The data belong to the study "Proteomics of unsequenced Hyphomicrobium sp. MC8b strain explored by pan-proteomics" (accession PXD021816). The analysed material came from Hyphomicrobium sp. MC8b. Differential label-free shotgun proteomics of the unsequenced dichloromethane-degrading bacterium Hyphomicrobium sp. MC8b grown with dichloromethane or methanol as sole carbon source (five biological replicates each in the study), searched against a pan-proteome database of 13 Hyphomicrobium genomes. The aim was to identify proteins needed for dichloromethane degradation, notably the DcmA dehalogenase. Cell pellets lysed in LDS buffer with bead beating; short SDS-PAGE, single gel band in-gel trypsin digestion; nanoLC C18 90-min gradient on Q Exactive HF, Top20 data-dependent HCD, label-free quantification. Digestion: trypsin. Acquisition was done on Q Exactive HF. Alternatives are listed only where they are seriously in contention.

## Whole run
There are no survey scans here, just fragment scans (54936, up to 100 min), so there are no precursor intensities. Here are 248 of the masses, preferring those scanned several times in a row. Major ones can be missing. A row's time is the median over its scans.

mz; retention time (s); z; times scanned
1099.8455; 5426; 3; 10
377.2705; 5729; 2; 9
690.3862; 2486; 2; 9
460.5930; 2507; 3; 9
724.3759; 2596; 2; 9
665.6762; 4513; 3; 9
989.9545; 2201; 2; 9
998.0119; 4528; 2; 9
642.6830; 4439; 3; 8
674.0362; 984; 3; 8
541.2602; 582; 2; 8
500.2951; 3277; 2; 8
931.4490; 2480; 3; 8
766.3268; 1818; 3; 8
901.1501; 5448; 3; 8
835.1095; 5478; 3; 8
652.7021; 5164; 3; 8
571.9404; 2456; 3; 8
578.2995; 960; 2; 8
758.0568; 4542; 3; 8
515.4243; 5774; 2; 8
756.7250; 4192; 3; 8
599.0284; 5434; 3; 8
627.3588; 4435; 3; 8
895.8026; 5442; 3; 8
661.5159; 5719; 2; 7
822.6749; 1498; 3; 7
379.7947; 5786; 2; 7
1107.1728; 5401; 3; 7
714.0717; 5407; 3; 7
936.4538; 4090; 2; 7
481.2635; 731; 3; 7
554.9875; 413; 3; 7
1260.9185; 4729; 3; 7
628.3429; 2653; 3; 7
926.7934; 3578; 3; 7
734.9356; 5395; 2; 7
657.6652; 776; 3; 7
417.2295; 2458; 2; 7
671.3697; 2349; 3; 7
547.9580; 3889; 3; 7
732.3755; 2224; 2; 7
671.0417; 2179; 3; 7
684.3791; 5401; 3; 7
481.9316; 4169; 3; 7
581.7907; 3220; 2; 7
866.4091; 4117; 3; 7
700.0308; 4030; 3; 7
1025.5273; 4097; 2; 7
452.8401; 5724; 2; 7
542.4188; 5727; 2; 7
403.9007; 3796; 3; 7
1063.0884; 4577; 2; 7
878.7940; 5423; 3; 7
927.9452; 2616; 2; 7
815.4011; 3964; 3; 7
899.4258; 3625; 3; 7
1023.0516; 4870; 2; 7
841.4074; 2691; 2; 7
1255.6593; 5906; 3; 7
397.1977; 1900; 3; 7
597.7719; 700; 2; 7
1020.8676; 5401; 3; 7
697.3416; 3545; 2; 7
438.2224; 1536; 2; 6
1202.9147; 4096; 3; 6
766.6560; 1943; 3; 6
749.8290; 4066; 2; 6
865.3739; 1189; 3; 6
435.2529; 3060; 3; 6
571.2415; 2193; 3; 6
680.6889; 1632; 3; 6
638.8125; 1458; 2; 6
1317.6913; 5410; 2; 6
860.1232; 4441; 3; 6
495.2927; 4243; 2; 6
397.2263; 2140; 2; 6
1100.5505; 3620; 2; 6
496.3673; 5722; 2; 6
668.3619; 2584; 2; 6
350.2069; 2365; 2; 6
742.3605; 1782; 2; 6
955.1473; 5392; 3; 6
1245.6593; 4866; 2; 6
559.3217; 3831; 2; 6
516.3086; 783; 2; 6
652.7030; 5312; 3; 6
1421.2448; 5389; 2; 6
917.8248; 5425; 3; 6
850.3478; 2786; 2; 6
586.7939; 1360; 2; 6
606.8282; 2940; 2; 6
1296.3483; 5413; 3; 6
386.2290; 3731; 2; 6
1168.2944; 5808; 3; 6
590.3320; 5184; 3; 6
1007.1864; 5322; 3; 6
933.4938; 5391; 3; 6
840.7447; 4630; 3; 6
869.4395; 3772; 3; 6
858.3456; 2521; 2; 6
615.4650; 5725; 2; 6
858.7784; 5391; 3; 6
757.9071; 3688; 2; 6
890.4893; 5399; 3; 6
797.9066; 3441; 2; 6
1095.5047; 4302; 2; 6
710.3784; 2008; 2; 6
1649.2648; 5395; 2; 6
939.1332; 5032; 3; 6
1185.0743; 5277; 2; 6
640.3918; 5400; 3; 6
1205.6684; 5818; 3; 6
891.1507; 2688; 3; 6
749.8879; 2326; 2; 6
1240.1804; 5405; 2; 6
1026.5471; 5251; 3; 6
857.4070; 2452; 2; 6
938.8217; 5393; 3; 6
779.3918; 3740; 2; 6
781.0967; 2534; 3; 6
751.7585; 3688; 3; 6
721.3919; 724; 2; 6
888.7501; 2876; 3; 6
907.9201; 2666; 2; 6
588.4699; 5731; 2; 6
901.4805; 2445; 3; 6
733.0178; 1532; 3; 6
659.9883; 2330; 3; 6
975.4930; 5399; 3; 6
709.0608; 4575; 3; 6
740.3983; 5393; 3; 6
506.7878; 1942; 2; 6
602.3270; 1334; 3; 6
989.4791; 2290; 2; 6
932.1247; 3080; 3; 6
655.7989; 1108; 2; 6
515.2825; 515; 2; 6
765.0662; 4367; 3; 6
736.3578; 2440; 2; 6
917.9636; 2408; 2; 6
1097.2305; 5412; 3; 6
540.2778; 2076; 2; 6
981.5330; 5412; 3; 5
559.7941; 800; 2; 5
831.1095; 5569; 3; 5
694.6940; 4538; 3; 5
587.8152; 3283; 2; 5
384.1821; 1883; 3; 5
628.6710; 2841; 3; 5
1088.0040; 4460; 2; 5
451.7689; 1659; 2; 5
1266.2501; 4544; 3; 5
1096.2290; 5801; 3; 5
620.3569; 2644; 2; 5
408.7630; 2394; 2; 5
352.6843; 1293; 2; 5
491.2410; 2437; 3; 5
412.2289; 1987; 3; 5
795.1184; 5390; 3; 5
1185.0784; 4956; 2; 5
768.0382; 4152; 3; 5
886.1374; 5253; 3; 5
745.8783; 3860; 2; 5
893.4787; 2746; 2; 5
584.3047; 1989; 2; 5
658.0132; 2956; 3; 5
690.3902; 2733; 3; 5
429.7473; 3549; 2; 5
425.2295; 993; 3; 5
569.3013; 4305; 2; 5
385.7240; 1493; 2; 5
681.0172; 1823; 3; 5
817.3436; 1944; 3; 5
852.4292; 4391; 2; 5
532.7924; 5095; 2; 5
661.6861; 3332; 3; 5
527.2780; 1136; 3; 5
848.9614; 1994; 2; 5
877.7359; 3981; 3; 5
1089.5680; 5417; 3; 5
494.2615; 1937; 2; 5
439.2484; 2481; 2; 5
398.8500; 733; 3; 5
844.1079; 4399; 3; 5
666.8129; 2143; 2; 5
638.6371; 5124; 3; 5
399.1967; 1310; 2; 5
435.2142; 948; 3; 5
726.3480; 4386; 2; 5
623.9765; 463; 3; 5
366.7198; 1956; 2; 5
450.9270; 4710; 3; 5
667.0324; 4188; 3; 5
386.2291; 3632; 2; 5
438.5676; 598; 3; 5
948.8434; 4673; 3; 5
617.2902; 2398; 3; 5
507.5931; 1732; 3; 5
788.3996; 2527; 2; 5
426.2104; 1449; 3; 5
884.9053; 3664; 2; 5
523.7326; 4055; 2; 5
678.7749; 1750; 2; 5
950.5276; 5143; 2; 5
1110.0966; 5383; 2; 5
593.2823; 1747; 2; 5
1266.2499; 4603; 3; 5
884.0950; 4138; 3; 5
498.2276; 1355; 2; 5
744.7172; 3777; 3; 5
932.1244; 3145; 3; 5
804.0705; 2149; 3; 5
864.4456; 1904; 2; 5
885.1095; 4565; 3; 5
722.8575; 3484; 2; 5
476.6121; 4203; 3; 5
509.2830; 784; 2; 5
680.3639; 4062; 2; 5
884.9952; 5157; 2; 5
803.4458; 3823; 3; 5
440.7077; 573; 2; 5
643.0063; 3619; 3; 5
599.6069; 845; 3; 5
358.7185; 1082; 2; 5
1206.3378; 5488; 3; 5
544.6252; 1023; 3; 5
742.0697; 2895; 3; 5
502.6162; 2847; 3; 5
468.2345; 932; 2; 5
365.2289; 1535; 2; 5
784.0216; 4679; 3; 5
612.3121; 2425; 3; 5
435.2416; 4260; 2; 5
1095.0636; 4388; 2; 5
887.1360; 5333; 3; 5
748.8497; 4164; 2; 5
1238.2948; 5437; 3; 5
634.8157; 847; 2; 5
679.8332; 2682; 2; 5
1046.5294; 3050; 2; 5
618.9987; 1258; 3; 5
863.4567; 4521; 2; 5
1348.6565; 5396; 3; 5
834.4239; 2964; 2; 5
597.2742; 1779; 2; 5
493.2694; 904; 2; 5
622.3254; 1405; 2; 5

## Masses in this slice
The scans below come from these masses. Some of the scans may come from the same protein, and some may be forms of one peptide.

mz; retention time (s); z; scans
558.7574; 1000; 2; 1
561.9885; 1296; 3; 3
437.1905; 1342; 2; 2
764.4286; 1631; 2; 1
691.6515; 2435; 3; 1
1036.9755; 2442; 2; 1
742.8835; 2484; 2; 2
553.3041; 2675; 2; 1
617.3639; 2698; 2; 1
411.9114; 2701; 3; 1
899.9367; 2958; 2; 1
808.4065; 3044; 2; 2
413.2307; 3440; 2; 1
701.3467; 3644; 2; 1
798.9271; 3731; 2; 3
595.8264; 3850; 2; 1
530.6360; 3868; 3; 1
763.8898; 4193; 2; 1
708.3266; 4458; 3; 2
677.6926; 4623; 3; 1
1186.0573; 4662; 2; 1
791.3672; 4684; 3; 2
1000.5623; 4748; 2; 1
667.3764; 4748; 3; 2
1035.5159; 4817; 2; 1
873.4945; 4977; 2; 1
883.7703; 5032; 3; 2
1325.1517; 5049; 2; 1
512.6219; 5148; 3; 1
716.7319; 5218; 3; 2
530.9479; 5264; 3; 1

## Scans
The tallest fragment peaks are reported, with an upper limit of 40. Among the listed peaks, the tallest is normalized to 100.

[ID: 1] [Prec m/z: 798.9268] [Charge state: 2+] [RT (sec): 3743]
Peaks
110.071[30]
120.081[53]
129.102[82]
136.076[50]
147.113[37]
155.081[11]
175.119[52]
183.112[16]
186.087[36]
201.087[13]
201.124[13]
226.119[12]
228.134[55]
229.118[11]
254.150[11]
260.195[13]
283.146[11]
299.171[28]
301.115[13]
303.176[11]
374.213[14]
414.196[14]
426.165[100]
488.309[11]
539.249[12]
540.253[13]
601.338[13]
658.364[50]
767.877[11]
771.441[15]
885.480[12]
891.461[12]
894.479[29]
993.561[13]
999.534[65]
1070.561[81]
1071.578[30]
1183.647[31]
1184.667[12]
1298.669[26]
Fragment ions: 175.119 [y1 +R], 303.176 [y2 +Q], 374.213 [y3 +A], 601.338 [y5 +NL], 658.364 [y6 +G], 771.441 [y7 +L], 885.480 [y8 +N], 999.534 [y9 +N], 1070.561 [y10 +A], 1183.647 [y11 +L], 1298.669 [y12 +D], 228.134 [b2 +IN], 299.171 [b3 +A], 414.196 [b4 +D], 186.087 [internal NA], 201.124 [internal DL-CO], 229.118 [internal DL], 301.115 [internal NAD]
Proposed peptide: INADLANNLGNLAQR
Match confidence: 99%

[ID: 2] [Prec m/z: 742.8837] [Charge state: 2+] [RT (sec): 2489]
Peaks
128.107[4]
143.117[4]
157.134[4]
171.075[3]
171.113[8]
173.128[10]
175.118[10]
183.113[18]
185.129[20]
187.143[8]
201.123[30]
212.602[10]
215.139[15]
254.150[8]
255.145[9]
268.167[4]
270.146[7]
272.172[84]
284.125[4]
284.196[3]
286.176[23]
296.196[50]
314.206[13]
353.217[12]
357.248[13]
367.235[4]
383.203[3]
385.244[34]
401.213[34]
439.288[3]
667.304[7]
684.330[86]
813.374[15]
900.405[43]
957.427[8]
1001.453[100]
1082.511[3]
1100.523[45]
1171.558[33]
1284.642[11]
Fragment ions: 175.118 [y1 +R], 272.172 [y2 +P], 401.213 [y3 +E], 684.330 [y6 +PAD], 813.374 [y7 +E], 900.405 [y8 +S], 1001.453 [y9 +T], 1100.523 [y10 +V], 1171.558 [y11 +A], 1284.642 [y12 +I], 201.123 [b2 +VT], 314.206 [b3 +I], 385.244 [b4 +A], 255.145 [y2-NH3], 383.203 [y3-H2O], 667.304 [y6-NH3], 1082.511 [y10-H2O], 183.113 [b2-H2O], 296.196 [b3-H2O], 367.235 [b4-H2O], 173.128 [a2], 357.248 [a4], 143.117 [internal AV-CO], 157.134 [internal IA-CO], 171.113 [internal AV], 185.129 [internal IA], 187.143 [internal TI-CO], 215.139 [internal TI], 268.167 [internal TIA-H2O], 284.125 [internal PAD], 284.196 [internal IAV], 286.176 [internal TIA]
Proposed peptide: VTIAVTSEPADEPR
Match confidence: 99%

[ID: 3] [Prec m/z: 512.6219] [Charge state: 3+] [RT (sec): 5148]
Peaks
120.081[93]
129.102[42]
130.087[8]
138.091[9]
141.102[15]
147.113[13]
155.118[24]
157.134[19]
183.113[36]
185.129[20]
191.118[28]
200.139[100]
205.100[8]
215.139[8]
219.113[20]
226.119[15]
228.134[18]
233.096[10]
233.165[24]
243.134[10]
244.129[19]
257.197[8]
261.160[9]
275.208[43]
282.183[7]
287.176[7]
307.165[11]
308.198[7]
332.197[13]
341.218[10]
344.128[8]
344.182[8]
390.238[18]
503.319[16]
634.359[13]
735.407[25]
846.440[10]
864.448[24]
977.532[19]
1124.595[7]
Fragment ions: none
Proposed peptide: no confident match

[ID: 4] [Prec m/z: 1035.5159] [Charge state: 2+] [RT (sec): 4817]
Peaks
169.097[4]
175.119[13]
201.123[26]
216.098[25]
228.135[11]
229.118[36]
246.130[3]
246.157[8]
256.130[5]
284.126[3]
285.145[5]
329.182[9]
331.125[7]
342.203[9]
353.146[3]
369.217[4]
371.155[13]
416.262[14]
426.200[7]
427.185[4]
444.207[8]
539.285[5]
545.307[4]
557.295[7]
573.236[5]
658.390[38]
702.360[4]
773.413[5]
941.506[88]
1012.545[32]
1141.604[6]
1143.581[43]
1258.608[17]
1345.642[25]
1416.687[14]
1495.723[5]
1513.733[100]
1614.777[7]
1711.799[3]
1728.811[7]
Fragment ions: none
Proposed peptide: no confident match

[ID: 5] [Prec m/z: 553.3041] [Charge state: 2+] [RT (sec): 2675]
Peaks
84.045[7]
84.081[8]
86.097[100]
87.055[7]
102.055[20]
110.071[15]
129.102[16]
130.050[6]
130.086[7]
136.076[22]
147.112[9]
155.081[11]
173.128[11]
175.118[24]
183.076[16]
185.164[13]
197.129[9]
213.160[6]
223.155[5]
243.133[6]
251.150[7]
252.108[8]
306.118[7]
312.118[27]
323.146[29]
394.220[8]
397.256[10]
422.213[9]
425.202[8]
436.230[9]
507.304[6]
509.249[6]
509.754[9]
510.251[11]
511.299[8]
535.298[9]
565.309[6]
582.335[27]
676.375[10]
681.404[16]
Fragment ions: 147.112 [y1 +K], 511.299 [y4 +QHV], 582.335 [y5 +A], 681.404 [y6 +V], 183.076 [b2 +(-17.03)-QA], 312.118 [b3 +E], 425.202 [b4 +L], 129.102 [y1-H2O], 130.086 [y1-NH3], 565.309 [y5-NH3], 84.045 [a1], 155.081 [a2], 185.164 [internal LV-CO], 213.160 [internal LV], 243.133 [internal EL], 436.230 [internal VAQH], 84.081 [imm. K-NH3], 86.097 [imm. L/I], 102.055 [imm. E], 110.071 [imm. H]
Proposed peptide: (-17.03)-QAELVAQHVK
Match confidence: 99%

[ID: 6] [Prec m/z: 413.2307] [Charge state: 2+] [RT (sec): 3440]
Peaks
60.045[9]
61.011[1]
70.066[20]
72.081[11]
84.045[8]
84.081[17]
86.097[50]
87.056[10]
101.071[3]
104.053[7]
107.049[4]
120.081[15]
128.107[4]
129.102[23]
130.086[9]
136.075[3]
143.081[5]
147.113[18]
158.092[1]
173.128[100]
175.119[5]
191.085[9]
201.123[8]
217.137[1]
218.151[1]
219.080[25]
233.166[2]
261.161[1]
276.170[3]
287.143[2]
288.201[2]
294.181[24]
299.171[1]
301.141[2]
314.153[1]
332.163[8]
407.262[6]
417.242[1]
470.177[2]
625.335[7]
Fragment ions: 147.113 [y1 +K], 294.181 [y2 +F], 407.262 [y3 +I], 625.335 [y5 +SM], 201.123 [b2 +SL], 129.102 [y1-H2O], 130.086 [y1-NH3], 276.170 [y2-H2O], 60.045 [a1], 173.128 [a2], 191.085 [internal SM-CO], 219.080 [internal SM], 233.166 [internal IF-CO], 261.161 [internal IF], 314.153 [internal LSM-H2O], 332.163 [internal LSM], 84.081 [imm. K-NH3], 86.097 [imm. L/I], 104.053 [imm. M], 120.081 [imm. F]
Proposed peptide: SLSMIFK
Match confidence: 45%

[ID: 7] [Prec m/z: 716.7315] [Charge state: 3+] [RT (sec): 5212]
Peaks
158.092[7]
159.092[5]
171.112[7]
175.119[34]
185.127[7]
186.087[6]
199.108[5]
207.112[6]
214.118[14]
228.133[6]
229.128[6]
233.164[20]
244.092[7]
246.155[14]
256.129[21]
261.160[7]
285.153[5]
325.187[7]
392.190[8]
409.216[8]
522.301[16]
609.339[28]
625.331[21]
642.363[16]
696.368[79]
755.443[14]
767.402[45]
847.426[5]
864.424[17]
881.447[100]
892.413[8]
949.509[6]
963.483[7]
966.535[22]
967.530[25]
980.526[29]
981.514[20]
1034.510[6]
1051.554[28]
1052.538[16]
Fragment ions: 175.119 [y1 +R], 246.155 [y2 +A], 409.216 [y3 +Y], 522.301 [y4 +L], 609.339 [y5 +S], 696.368 [y6 +S], 767.402 [y7 +A], 881.447 [y8 +N], 980.526 [y9 +V], 1051.554 [y10 +A], 261.160 [b2 +IF], 642.363 [b6], 755.443 [b7 +L], 158.092 [y1-NH3], 229.128 [y2-NH3], 392.190 [y3-NH3], 864.424 [y8-NH3], 963.483 [y9-NH3], 1034.510 [y10-NH3], 625.331 [b6-NH3], 966.535 [b10-H2O], 967.530 [b10-NH3], 233.164 [a2], 171.112 [internal AV], 185.127 [internal LA], 186.087 [internal NA], 214.118 [internal VN], 228.133 [internal LN], 325.187 [internal PLN]
Proposed peptide: IFGPLNLAGTIAVNASSLYAR
Match confidence: 99%

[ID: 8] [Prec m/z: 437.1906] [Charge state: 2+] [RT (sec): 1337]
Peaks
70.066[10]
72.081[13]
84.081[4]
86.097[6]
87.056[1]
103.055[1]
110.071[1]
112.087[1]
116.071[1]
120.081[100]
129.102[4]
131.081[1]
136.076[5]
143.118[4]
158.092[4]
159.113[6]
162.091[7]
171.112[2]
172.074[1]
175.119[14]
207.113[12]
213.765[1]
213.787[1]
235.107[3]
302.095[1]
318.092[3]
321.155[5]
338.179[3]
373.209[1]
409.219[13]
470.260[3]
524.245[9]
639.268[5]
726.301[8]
Fragment ions: 175.119 [y1 +R], 338.179 [y2 +Y], 409.219 [y3 +A], 524.245 [y4 +D], 639.268 [y5 +D], 726.301 [y6 +S], 235.107 [b2 +FS], 158.092 [y1-NH3], 321.155 [y2-NH3], 207.113 [a2], 302.095 [internal DDA], 318.092 [internal SDD], 112.087 [imm. R-NH3], 120.081 [imm. F], 136.076 [imm. Y]
Proposed peptide: FSDDAYR
Match confidence: 99%

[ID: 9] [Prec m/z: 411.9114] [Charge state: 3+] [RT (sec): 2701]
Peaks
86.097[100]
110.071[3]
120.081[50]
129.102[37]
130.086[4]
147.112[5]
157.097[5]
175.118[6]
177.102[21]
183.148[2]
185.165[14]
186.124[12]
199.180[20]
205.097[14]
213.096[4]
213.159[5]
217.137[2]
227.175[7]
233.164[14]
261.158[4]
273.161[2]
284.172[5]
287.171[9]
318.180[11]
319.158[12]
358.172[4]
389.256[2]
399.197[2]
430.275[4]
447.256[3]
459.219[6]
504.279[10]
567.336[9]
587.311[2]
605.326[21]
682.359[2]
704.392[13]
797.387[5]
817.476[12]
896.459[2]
Fragment ions: 147.112 [y1 +K], 319.158 [y3 +GD], 447.256 [y4 +K], 504.279 [y5 +G], 605.326 [y6 +T], 704.392 [y7 +V], 817.476 [y8 +L], 157.097 [b2 +VG], 130.086 [y1-NH3], 587.311 [y6-H2O], 129.102 [a2], 177.102 [internal GF-CO], 185.165 [internal LV-CO], 186.124 [internal GK], 205.097 [internal GF], 213.159 [internal LV], 233.164 [internal FI-CO], 261.158 [internal FI], 287.171 [internal TGK], 318.180 [internal GFI], 358.172 [internal GKGD], 86.097 [imm. L/I], 120.081 [imm. F]
Proposed peptide: VGFILVTGKGDK
Match confidence: 99%
Another precursor seems to contribute: ILIVDDHGVVR [z=3] - 175.118 [y1], 227.175 [b2], 430.275 [y4], 567.336 [y5], 682.359 [y6], 797.387 [y7], 896.459 [y8]

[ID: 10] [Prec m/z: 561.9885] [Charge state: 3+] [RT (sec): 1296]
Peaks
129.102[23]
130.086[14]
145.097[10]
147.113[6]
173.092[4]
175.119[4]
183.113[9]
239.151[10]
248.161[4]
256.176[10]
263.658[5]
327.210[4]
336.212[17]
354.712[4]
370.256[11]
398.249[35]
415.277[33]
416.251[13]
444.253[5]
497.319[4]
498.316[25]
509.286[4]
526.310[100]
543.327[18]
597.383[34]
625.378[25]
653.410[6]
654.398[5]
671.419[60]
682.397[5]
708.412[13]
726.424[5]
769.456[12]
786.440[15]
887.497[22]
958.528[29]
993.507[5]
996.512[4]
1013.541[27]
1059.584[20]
Fragment ions: 147.113 [y1 +K], 248.161 [y2 +T], 416.251 [y4 +PA], 671.419 [y6 +VR], 336.212 [y6 2+], 786.440 [y7 +D], 887.497 [y8 +T], 444.253 [y8 2+], 958.528 [y9 +A], 1059.584 [y10 +T], 327.210 [b3 +RLG], 398.249 [b4 +A], 526.310 [b5 +Q], 263.658 [b5 2+], 625.378 [b6 +V], 726.424 [b7 +T], 1013.541 [b10 +ATD], 129.102 [y1-H2O], 130.086 [y1-NH3], 653.410 [y6-H2O], 654.398 [y6-NH3], 509.286 [b5-NH3], 708.412 [b7-H2O], 354.712 [b7-H2O 2+], 996.512 [b10-NH3], 370.256 [a4], 498.316 [a5], 597.383 [a6], 145.097 [internal TA-CO], 173.092 [internal TA], 256.176 [internal VR]
Proposed peptide: RLGAQVTATDVRPATK
Match confidence: 99%

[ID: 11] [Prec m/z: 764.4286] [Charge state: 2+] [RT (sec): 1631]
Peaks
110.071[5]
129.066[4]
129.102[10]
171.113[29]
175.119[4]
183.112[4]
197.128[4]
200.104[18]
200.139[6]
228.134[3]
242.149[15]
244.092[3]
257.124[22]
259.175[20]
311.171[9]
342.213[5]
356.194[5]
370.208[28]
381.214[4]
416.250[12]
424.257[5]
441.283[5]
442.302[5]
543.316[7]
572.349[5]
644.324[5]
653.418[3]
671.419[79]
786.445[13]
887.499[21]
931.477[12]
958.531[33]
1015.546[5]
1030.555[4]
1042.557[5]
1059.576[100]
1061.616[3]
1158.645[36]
Against scan 10, the neutral mass is about 156.10 Da lighter. Shared peaks include that scan's y4, y6, y7, y8, y9 and y10. Shifted by that mass: that scan's b3 to 171.113 (b2 here), b4 to 242.149 (b3 here), b5 to 370.208 (b4 here).
Fragment ions: 416.250 [y4], 572.349 [y5 +R], 671.419 [y6 +V], 786.445 [y7 +D], 887.499 [y8 +T], 958.531 [y9 +A], 1059.576 [y10 +T], 1158.645 [y11 +V], 171.113 [b2 +LG], 242.149 [b3 +A], 370.208 [b4 +Q], 129.102 [y1-H2O], 1042.557 [y10-NH3], 342.213 [a4], 129.066 [internal GA], 200.104 [internal AQ], 200.139 [internal QV-CO], 228.134 [internal QV], 257.124 [internal GAQ], 356.194 [internal GAQV]
Proposed peptide: LGAQVTATDVRPATK
Match confidence: 99%

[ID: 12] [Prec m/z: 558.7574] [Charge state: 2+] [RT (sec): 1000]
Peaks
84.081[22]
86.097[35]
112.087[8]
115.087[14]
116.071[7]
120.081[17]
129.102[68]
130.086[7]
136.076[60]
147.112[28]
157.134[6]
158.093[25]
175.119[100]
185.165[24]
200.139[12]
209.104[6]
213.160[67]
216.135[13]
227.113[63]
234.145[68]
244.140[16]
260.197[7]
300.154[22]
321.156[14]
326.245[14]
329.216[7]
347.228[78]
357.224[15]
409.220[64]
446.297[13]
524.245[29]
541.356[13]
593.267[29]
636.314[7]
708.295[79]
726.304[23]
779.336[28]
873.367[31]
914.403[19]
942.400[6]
Against scan 8, the neutral mass is about 243.13 Da heavier. Shared peaks include scan 8's y1, y3, y4 and y6.
Fragment ions: 175.119 [y1 +R], 409.220 [y3 +AY], 524.245 [y4 +D], 726.304 [y6 +SD], 873.367 [y7 +F], 244.140 [b2 +SR], 593.267 [b5 +FSD], 708.295 [b6 +D], 779.336 [b7 +A], 942.400 [b8 +Y], 158.093 [y1-NH3], 321.156 [y2-NH3], 227.113 [b2-NH3], 914.403 [a8], 112.087 [imm. R-NH3], 120.081 [imm. F], 136.076 [imm. Y]
Proposed peptide: SRFSDDAYR
Match confidence: 99%

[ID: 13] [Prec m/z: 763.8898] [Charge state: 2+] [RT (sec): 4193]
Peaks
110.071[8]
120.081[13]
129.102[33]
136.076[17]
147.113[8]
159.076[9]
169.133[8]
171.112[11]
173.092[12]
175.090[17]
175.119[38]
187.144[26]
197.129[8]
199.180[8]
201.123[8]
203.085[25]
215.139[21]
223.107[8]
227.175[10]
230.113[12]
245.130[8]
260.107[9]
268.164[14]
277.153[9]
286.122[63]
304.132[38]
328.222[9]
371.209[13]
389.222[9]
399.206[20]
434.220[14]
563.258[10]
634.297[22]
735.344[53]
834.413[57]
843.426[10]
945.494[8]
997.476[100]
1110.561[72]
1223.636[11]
Fragment ions: 175.119 [y1 +R], 434.220 [y3 +C(+57.02)V], 563.258 [y4 +E], 634.297 [y5 +A], 735.344 [y6 +T], 834.413 [y7 +V], 997.476 [y8 +Y], 1110.561 [y9 +L], 1223.636 [y10 +I], 203.085 [b2 +MA], 304.132 [b3 +T], 286.122 [b3-H2O], 399.206 [b4-H2O], 175.090 [a2], 173.092 [internal AT], 187.144 [internal TI-CO], 197.129 [internal TI-H2O], 199.180 [internal IL-CO], 201.123 [internal VT], 215.139 [internal TI], 227.175 [internal IL], 260.107 [internal C(+57.02)V], 277.153 [internal LY], 328.222 [internal TIL], 136.076 [imm. Y]
Proposed peptide: MATILYVTAEC(+57.02)VR
Match confidence: 99%

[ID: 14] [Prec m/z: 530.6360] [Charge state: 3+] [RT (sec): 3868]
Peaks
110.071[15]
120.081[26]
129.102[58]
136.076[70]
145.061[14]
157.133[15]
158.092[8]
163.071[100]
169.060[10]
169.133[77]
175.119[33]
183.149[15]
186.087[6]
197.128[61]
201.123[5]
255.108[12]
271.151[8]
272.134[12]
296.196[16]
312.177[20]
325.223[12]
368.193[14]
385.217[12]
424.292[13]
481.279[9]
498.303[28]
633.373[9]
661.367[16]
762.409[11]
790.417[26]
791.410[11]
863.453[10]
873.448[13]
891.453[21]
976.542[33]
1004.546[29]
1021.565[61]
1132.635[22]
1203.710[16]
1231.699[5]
Fragment ions: 163.071 [y2 +SG], 272.134 [b2 +DR], 385.217 [b3 +L], 498.303 [b4 +L], 661.367 [b5 +Y], 790.417 [b6 +E], 891.453 [b7 +T], 1004.546 [b8 +L], 1132.635 [b9 +K], 145.061 [y2-H2O], 255.108 [b2-NH3], 368.193 [b3-NH3], 481.279 [b4-NH3], 873.448 [b7-H2O], 633.373 [a5], 762.409 [a6], 976.542 [a8], 169.133 [internal PV-CO], 197.128 [internal PV], 296.196 [internal PVV], 325.223 [internal KPV], 424.292 [internal KPVV], 136.076 [imm. Y]
Proposed peptide: DRLLYETLKPVVSG
Match confidence: 99%

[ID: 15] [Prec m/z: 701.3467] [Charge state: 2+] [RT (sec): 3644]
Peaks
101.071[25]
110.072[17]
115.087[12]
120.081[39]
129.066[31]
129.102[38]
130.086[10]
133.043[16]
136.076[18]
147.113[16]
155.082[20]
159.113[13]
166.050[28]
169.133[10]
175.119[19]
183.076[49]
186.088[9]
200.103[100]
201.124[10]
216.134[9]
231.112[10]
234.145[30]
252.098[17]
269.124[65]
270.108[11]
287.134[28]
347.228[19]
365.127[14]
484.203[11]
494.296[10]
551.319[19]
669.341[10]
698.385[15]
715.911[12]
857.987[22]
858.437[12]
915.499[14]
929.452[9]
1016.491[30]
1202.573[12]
Fragment ions: 147.113 [y1 +K], 234.145 [y2 +S], 347.228 [y3 +I], 494.296 [y4 +F], 551.319 [y5 +G], 698.385 [y6 +F], 929.452 [y8 +AC(+57.02)], 1016.491 [y9 +S], 200.103 [b2 +AQ], 287.134 [b3 +S], 129.102 [y1-H2O], 130.086 [y1-NH3], 216.134 [y2-H2O], 183.076 [b2-NH3], 269.124 [b3-H2O], 270.108 [b3-NH3], 201.124 [internal IS], 365.127 [internal C(+57.02)FG], 101.071 [imm. Q], 120.081 [imm. F], 133.043 [imm. C(cam)]
Proposed peptide: AQSVSAC(+57.02)FGFISK
Match confidence: 99%

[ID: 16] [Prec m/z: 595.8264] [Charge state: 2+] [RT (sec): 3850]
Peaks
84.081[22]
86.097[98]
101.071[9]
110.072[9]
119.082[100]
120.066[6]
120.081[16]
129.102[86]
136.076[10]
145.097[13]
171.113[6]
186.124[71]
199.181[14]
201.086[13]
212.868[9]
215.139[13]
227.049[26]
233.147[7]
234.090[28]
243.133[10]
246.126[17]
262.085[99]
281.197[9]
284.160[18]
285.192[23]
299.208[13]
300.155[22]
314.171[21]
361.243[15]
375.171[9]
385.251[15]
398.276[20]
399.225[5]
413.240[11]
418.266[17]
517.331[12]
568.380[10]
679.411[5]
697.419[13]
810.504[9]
Fragment ions: 120.066 [y1 +T], 233.147 [y2 +L], 361.243 [y3 +K], 418.266 [y4 +G], 517.331 [y5 +V], 262.085 [b2 +TC(+57.02)], 375.171 [b3 +I], 215.139 [y2-H2O], 234.090 [a2], 285.192 [internal VGK], 299.208 [internal GKL], 300.155 [internal EAV], 314.171 [internal IEA], 398.276 [internal VGKL], 399.225 [internal EAVV], 413.240 [internal IEAV], 84.081 [imm. K-NH3], 86.097 [imm. L/I]
Proposed peptide: TC(+57.02)IEAVVGKLT
Match confidence: 99%

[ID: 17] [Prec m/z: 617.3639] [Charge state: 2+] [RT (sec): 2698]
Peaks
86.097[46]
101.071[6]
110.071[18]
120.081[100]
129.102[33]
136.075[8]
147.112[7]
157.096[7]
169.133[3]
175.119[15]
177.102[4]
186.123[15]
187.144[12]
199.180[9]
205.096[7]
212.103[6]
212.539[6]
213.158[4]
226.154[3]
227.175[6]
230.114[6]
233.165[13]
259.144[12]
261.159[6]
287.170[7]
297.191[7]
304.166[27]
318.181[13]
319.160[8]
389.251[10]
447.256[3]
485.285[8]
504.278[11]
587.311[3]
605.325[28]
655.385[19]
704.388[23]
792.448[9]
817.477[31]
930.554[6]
Same neutral mass as scan 9, at another charge and at about the same time. Recurring here: that scan's b2, y1, y3, y4, y5, y6, y7 and y8.
Fragment ions: 147.112 [y1 +K], 319.160 [y3 +GD], 447.256 [y4 +K], 504.278 [y5 +G], 605.325 [y6 +T], 704.388 [y7 +V], 817.477 [y8 +L], 930.554 [y9 +I], 157.096 [b2 +VG], 304.166 [b3 +F], 587.311 [y6-H2O], 129.102 [a2], 177.102 [internal GF-CO], 186.123 [internal GK], 199.180 [internal IL-CO], 205.096 [internal GF], 213.158 [internal LV], 227.175 [internal IL], 233.165 [internal FI-CO], 261.159 [internal FI], 287.170 [internal TGK], 318.181 [internal GFI], 86.097 [imm. L/I], 120.081 [imm. F]
Proposed peptide: VGFILVTGKGDK
Match confidence: 99%

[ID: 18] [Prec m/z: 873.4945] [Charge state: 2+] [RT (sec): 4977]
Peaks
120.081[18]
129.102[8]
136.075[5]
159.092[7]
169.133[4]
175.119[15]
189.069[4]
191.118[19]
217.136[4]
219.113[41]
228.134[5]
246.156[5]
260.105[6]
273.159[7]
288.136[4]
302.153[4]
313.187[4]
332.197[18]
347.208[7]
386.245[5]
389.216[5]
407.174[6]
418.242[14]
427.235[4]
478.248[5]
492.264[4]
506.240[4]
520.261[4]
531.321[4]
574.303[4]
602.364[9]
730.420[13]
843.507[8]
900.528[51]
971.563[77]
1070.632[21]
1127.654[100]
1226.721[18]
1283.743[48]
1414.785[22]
Fragment ions: 175.119 [y1 +R], 246.156 [y2 +A], 347.208 [y3 +T], 418.242 [y4 +A], 531.321 [y5 +I], 602.364 [y6 +A], 730.420 [y7 +Q], 843.507 [y8 +L], 900.528 [y9 +G], 971.563 [y10 +A], 1070.632 [y11 +V], 1127.654 [y12 +G], 1226.721 [y13 +V], 1283.743 [y14 +G], 1414.785 [y15 +M], 219.113 [b2 +AF], 332.197 [b3 +I], 520.261 [b5 +MG], 191.118 [a2], 492.264 [a5], 189.069 [internal MG], 228.134 [internal GVA], 288.136 [internal MGV], 302.153 [internal IMG], 313.187 [internal LQA], 120.081 [imm. F]
Proposed peptide: AFIMGVGVAGLQAIATAR
Match confidence: 99%

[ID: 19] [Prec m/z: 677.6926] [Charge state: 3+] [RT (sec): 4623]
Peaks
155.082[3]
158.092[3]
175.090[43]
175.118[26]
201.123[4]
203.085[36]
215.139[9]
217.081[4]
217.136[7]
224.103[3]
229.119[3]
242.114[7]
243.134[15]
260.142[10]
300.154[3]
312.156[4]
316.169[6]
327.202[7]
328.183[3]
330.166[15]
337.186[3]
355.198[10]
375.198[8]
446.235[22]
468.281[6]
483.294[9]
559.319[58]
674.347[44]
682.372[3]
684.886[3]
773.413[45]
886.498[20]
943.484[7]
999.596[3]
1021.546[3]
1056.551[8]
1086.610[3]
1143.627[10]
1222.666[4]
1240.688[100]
Fragment ions: none
Proposed peptide: no reliable match

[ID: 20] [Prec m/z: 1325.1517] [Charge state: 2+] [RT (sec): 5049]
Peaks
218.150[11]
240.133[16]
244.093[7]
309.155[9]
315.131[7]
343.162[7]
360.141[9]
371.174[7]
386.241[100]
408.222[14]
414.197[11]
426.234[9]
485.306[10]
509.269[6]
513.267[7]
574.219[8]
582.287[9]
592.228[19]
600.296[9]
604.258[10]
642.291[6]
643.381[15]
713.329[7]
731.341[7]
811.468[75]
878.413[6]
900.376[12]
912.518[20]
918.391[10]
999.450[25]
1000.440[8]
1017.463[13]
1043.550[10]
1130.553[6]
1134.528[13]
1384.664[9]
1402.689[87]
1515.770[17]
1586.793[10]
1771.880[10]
Fragment ions: 218.150 [y2 +AK], 386.241 [y4 +PA], 485.306 [y5 +V], 643.381 [y7 +GT], 811.468 [y9 +PA], 912.518 [y10 +T], 1043.550 [y11 +M], 1402.689 [y14 +PMM], 1515.770 [y15 +L], 1771.880 [y18 +GQA], 513.267 [b6], 731.341 [b8 +AM(+15.99)], 878.413 [b9 +F], 1134.528 [b12 +GQA], 1384.664 [y14-H2O], 713.329 [b8-H2O], 240.133 [internal PAA], 244.093 [internal DGA], 315.131 [internal DGAA], 343.162 [internal VDGA], 360.141 [internal PMM], 426.234 [internal PAGTV], 592.228 [internal PMMMT]
Proposed peptide: AVVDGAAM(+15.99)FGQALPMMMTPAGTVPAAK
Match confidence: 99%

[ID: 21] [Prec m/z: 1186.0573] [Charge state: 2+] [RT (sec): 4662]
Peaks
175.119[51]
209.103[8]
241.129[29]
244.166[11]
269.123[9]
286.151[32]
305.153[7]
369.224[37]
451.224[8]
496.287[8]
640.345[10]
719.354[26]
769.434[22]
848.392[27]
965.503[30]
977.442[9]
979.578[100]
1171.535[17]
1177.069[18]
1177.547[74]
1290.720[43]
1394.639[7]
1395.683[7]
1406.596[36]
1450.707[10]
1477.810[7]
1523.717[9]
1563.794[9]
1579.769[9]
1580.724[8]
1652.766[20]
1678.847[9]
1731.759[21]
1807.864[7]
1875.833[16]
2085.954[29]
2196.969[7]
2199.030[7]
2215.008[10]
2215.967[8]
Fragment ions: 175.119 [y1 +R], 719.354 [y5], 848.392 [y6 +E], 977.442 [y7 +E], 1406.596 [y10 +WNE], 1731.759 [y13 +PVE], 1875.833 [y15 +GS], 2085.954 [y17 +PL], 2215.008 [y18 +E], 286.151 [b2 +RE], 496.287 [b4 +PL], 640.345 [b6 +GS], 965.503 [b9 +PVE], 1523.717 [b13], 1652.766 [b14 +E], 2196.969 [b18], 269.123 [b2-NH3], 1177.069 [precursor-H2O 2+], 1177.547 [precursor-NH3 2+]
Proposed peptide: REPLGSPVEWNEEESYFFR
Match confidence: 99%

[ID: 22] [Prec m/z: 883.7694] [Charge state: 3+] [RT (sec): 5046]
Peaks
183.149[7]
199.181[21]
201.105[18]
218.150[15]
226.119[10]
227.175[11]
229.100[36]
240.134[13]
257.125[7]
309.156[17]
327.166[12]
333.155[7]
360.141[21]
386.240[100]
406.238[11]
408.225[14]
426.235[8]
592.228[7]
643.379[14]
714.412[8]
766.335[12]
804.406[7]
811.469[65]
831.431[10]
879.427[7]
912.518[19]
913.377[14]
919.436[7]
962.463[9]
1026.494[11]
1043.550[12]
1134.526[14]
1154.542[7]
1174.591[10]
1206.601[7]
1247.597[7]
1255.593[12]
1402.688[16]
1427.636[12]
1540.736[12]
Same neutral mass as scan 20, at another charge and at about the same time. Recurring here: that scan's b12, y2, y4, y7, y9, y10, y11 and y14.
Fragment ions: 218.150 [y2 +AK], 386.240 [y4 +PA], 643.379 [y7 +GTV], 714.412 [y8 +A], 811.469 [y9 +P], 406.238 [y9 2+], 912.518 [y10 +T], 1043.550 [y11 +M], 1174.591 [y12 +M], 1402.688 [y14 +PM], 1134.526 [b12], 1247.597 [b13 +L], 201.105 [internal PM-CO], 226.119 [internal PAG], 229.100 [internal PM], 240.134 [internal PAA], 257.125 [internal GQA], 327.166 [internal TPAG], 333.155 [internal FGQ], 360.141 [internal PMM], 426.235 [internal PAGTV], 592.228 [internal PMMMT]
Proposed peptide: AVVDGAAM(+15.99)FGQALPMMMTPAGTVPAAK
Match confidence: 90%

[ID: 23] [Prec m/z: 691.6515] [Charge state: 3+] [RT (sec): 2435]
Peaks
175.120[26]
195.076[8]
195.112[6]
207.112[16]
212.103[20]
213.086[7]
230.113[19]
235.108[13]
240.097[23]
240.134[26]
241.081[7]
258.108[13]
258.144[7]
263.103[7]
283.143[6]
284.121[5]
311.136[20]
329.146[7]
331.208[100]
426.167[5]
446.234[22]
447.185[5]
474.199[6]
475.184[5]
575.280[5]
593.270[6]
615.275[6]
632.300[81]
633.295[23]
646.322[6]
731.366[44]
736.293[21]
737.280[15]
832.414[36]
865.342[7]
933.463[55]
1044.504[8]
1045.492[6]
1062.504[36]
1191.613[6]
Fragment ions: 175.120 [y1 +R], 331.208 [y3 +GV], 446.234 [y4 +D], 575.280 [y5 +E], 632.300 [y6 +G], 731.366 [y7 +V], 832.414 [y8 +T], 933.463 [y9 +T], 1062.504 [y10 +E], 258.108 [b2 +QE], 329.146 [b3 +A], 615.275 [y6-NH3], 1044.504 [y10-H2O], 240.097 [b2-H2O], 241.081 [b2-NH3], 311.136 [b3-H2O], 474.199 [b4-H2O], 475.184 [b4-NH3], 736.293 [b6-H2O], 737.280 [b6-NH3], 865.342 [b7-H2O], 230.113 [a2], 207.112 [internal AY-CO], 235.108 [internal AY], 240.134 [internal EK-H2O], 258.144 [internal EK], 263.103 [internal FD], 426.167 [internal YFD]
Proposed peptide: QEAYFDEKETTVGEDGVR
Match confidence: 99%

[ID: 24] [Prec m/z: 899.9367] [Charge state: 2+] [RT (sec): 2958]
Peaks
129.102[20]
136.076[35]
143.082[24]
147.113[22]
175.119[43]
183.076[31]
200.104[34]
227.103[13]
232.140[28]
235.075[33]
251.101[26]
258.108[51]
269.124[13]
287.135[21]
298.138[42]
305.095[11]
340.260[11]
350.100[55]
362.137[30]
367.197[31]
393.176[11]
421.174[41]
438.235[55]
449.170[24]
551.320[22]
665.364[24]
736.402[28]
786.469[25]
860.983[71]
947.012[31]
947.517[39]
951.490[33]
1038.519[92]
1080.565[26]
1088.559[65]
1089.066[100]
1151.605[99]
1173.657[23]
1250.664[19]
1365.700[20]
Fragment ions: 147.113 [y1 +K], 367.197 [y3 +GY], 438.235 [y4 +A], 551.320 [y5 +L], 665.364 [y6 +N], 736.402 [y7 +A], 951.490 [y9 +SQ], 1038.519 [y10 +S], 1151.605 [y11 +L], 1250.664 [y12 +V], 1365.700 [y13 +D], 200.104 [b2 +AQ], 287.135 [b3 +S], 129.102 [y1-H2O], 183.076 [b2-NH3], 269.124 [b3-H2O], 235.075 [internal SM(+15.99)], 350.100 [internal SM(+15.99)D], 362.137 [internal M(+15.99)DV], 449.170 [internal SM(+15.99)DV], 136.076 [imm. Y]
Proposed peptide: AQSM(+15.99)DVLSSQANLAGYK
Match confidence: 99%

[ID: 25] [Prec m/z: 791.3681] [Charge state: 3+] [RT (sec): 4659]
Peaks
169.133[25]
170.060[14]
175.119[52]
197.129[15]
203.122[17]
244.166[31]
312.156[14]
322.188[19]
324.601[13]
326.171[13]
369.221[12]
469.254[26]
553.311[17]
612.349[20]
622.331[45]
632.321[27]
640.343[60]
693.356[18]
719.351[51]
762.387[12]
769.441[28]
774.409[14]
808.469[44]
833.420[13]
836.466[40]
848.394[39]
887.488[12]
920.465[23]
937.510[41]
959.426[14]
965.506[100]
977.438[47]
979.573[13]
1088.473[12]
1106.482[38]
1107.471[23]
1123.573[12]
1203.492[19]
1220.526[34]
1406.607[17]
Fragment ions: 175.119 [y1 +R], 322.188 [y2 +F], 469.254 [y3 +F], 632.321 [y4 +Y], 719.351 [y5 +S], 848.394 [y6 +E], 977.438 [y7 +E], 1106.482 [y8 +E], 1220.526 [y9 +N], 1406.607 [y10 +W], 553.311 [b5], 640.343 [b6 +S], 836.466 [b8 +PV], 965.506 [b9 +E], 959.426 [y7-H2O], 1088.473 [y8-H2O], 1203.492 [y9-NH3], 622.331 [b6-H2O], 612.349 [a6], 808.469 [a8], 937.510 [a9], 169.133 [internal PV-CO], 197.129 [internal PV], 326.171 [internal PVE]
Proposed peptide: REPLGSPVEWNEEESYFFR via the M+1 peak
Match confidence: 85%

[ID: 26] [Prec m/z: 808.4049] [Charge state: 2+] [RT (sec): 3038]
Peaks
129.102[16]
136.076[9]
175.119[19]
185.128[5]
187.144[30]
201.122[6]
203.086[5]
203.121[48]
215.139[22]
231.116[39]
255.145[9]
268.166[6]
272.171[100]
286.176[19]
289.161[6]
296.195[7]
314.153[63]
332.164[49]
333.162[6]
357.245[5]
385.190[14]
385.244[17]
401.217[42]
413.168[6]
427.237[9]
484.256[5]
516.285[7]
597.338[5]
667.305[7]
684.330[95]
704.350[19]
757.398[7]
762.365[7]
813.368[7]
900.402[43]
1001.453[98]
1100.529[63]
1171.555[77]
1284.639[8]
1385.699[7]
Relative to scan 2, this peptide measures about 131.04 Da heavier. The peaks in common include that scan's y3, y6, y7, y8, y9, y10, y11 and y12. Moved by the same mass: scan 2's b2 to 332.164 (b3 here), b4 to 516.285 (b5 here).
Fragment ions: 175.119 [y1 +R], 272.171 [y2 +P], 401.217 [y3 +E], 684.330 [y6 +PAD], 813.368 [y7 +E], 900.402 [y8 +S], 1001.453 [y9 +T], 1100.529 [y10 +V], 1171.555 [y11 +A], 1284.639 [y12 +I], 1385.699 [y13 +T], 231.116 [b2 +MV], 332.164 [b3 +T], 516.285 [b5 +IA], 255.145 [y2-NH3], 667.305 [y6-NH3], 314.153 [b3-H2O], 427.237 [b4-H2O], 597.338 [b6-H2O], 203.121 [a2], 185.128 [internal IA], 187.144 [internal TI-CO], 201.122 [internal VT], 215.139 [internal TI], 268.166 [internal TIA-H2O], 286.176 [internal TIA], 385.244 [internal VTIA], 413.168 [internal EPAD]
Proposed peptide: MVTIAVTSEPADEPR
Match confidence: 99%

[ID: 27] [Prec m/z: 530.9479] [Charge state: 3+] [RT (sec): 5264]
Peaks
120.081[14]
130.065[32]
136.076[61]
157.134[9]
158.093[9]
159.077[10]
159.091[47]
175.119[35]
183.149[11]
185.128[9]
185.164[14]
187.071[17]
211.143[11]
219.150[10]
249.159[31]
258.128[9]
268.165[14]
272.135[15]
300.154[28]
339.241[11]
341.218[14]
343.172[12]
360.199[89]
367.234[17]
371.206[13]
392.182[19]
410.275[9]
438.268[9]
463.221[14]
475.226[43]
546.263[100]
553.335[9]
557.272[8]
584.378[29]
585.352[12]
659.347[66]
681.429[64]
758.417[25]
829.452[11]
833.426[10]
Fragment ions: none
Proposed peptide: no confident match

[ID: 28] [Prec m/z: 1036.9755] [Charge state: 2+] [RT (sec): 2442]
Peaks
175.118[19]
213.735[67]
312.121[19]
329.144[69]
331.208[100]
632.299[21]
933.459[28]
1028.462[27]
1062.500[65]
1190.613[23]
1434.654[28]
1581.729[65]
Same neutral mass as scan 23, in a different charge state and at about the same time. The peaks in common include that scan's b3, y1, y3, y6, y9 and y10.
Fragment ions: 175.118 [y1 +R], 331.208 [y3 +GV], 632.299 [y6 +GED], 933.459 [y9 +TTV], 1062.500 [y10 +E], 1434.654 [y13 +DEK], 1581.729 [y14 +F], 329.144 [b3 +QEA], 312.121 [b3-NH3], 1028.462 [precursor-NH3 2+]
Proposed peptide: QEAYFDEKETTVGEDGVR
Match confidence: 99%

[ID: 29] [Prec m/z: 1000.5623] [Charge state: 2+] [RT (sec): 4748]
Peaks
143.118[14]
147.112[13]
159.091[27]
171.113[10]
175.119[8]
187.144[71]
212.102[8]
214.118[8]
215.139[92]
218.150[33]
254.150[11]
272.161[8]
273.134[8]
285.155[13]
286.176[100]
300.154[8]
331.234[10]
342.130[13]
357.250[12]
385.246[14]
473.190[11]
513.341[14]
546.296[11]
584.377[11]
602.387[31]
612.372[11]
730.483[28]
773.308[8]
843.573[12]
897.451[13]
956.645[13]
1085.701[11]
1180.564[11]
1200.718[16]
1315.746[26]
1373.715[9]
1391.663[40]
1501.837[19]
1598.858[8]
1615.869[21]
Fragment ions: none
Proposed peptide: unknown

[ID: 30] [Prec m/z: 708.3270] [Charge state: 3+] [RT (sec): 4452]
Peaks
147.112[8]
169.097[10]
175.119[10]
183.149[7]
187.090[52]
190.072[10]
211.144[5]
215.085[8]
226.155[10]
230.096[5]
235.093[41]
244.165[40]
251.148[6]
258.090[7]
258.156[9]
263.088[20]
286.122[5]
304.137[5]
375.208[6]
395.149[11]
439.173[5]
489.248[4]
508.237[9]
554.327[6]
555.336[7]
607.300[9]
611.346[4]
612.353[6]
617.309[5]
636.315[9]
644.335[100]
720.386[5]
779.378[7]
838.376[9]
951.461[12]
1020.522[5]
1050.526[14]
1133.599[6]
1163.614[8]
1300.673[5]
Fragment ions: 147.112 [y1 +K], 244.165 [y2 +P], 375.208 [y3 +M], 489.248 [y4 +N], 636.315 [y5 +F], 838.376 [y7 +SD], 951.461 [y8 +I], 1050.526 [y9 +V], 1163.614 [y10 +L], 1300.673 [y11 +H], 779.378 [y13 2+ +PC(+57.02)], 263.088 [b2 +MM], 226.155 [y2-H2O], 235.093 [a2], 395.149 [internal PC(+57.02)H], 508.237 [internal PC(+57.02)HL], 607.300 [internal PC(+57.02)HLV], 720.386 [internal PC(+57.02)HLVI]
Proposed peptide: MMMTAPC(+57.02)HLVISDFNMPK
Match confidence: 99%

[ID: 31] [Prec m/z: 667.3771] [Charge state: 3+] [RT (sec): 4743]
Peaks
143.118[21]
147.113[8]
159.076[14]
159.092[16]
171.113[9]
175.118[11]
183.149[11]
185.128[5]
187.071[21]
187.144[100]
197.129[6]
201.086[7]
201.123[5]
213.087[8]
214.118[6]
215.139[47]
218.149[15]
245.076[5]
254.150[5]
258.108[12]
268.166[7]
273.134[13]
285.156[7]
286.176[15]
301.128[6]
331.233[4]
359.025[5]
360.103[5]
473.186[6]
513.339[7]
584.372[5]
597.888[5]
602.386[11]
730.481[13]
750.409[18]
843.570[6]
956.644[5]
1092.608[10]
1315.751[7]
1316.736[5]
Fragment ions: none
Proposed peptide: unidentified

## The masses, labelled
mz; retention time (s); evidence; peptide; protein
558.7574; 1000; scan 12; SRFSDDAYR; NAD(P) transhydrogenase subunit alpha part 1 (A0A1I7MWR2)
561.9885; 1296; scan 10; RLGAQVTATDVRPATK; NAD(P) transhydrogenase subunit alpha part 1 (A0A1I7MWR2)
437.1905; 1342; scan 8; FSDDAYR; NAD(P) transhydrogenase subunit alpha part 1 (A0A1I7MWR2)
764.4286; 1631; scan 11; LGAQVTATDVRPATK; NAD(P) transhydrogenase subunit alpha part 1 (A0A1I7MWR2)
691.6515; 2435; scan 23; QEAYFDEKETTVGEDGVR; metG
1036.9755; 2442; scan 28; QEAYFDEKETTVGEDGVR; metG
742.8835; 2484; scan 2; VTIAVTSEPADEPR; NAD(P) transhydrogenase subunit alpha part 1 (A0A1I7MWR2)
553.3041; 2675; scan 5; (-17.03)-QAELVAQHVK; a variant or close relative of NAD(P) transhydrogenase subunit alpha part 1 (A0A1I7MWR2)
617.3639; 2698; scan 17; VGFILVTGKGDK; Response regulator receiver protein (N0B6X4)
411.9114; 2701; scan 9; VGFILVTGKGDK; Response regulator receiver protein (N0B6X4)
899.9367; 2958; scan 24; AQSM(+15.99)DVLSSQANLAGYK; NAD(P) transhydrogenase subunit alpha part 1 (A0A1I7MWR2)
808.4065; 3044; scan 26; MVTIAVTSEPADEPR; NAD(P) transhydrogenase subunit alpha part 1 (A0A1I7MWR2)
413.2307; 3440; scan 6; SLSMIFK (only a guess); metG, if the peptide is right
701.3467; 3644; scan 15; AQSVSAC(+57.02)FGFISK; GYF domain-containing protein (N0BAE1)
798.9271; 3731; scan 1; INADLANNLGNLAQR; metG
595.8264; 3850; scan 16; TC(+57.02)IEAVVGKLT; Response regulator receiver protein (N0B6X4)
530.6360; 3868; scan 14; DRLLYETLKPVVSG; GYF domain-containing protein (N0BAE1)
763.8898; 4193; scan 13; MATILYVTAEC(+57.02)VR; a variant or close relative of metG
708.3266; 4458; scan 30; MMMTAPC(+57.02)HLVISDFNMPK; Response regulator receiver protein (N0B6X4)
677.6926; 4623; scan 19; unknown; -
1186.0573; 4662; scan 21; REPLGSPVEWNEEESYFFR; metG
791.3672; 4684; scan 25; REPLGSPVEWNEEESYFFR via the M+1 peak; metG
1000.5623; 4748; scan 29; unknown; -
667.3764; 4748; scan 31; unknown; -
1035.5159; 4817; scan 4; unknown; -
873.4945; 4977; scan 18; AFIMGVGVAGLQAIATAR; NAD(P) transhydrogenase subunit alpha part 1 (A0A1I7MWR2)
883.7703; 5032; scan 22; AVVDGAAM(+15.99)FGQALPMMMTPAGTVPAAK; a variant or close relative of NAD(P) transhydrogenase subunit alpha part 1 (A0A1I7MWR2)
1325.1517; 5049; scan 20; AVVDGAAM(+15.99)FGQALPMMMTPAGTVPAAK; a variant or close relative of NAD(P) transhydrogenase subunit alpha part 1 (A0A1I7MWR2)
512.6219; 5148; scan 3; unknown; -
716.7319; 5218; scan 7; IFGPLNLAGTIAVNASSLYAR; NAD(P) transhydrogenase subunit alpha part 1 (A0A1I7MWR2)
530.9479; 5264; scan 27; unknown; -

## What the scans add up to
- Scans 1, 13, 21, 23, 25 and 28: 4 peptides of Methionine--tRNA ligase (metG, A0A1I7NWB5, Hyphomicrobium facile) or of its close relatives. Scan 6 may belong here too.
- Scans 2, 5, 7, 8, 10, 11, 12, 18, 20, 22, 24 and 26: 11 peptides of NAD(P) transhydrogenase subunit alpha part 1 (SAMN04488557_0613, A0A1I7MWR2, Hyphomicrobium facile) or of its close relatives.
- Scans 9, 16, 17 and 30: 3 peptides of Response regulator receiver protein (HYPDE_38498, N0B6X4, Hyphomicrobium denitrificans). These scans cover residues 43-60, 79-90 and 116-126 of its 126 residues.
- Scans 14 and 15: 2 peptides of GYF domain-containing protein (HYPDE_37828, N0BAE1, Hyphomicrobium denitrificans). These scans cover residues 362-374 and 478-491 of its 491 residues.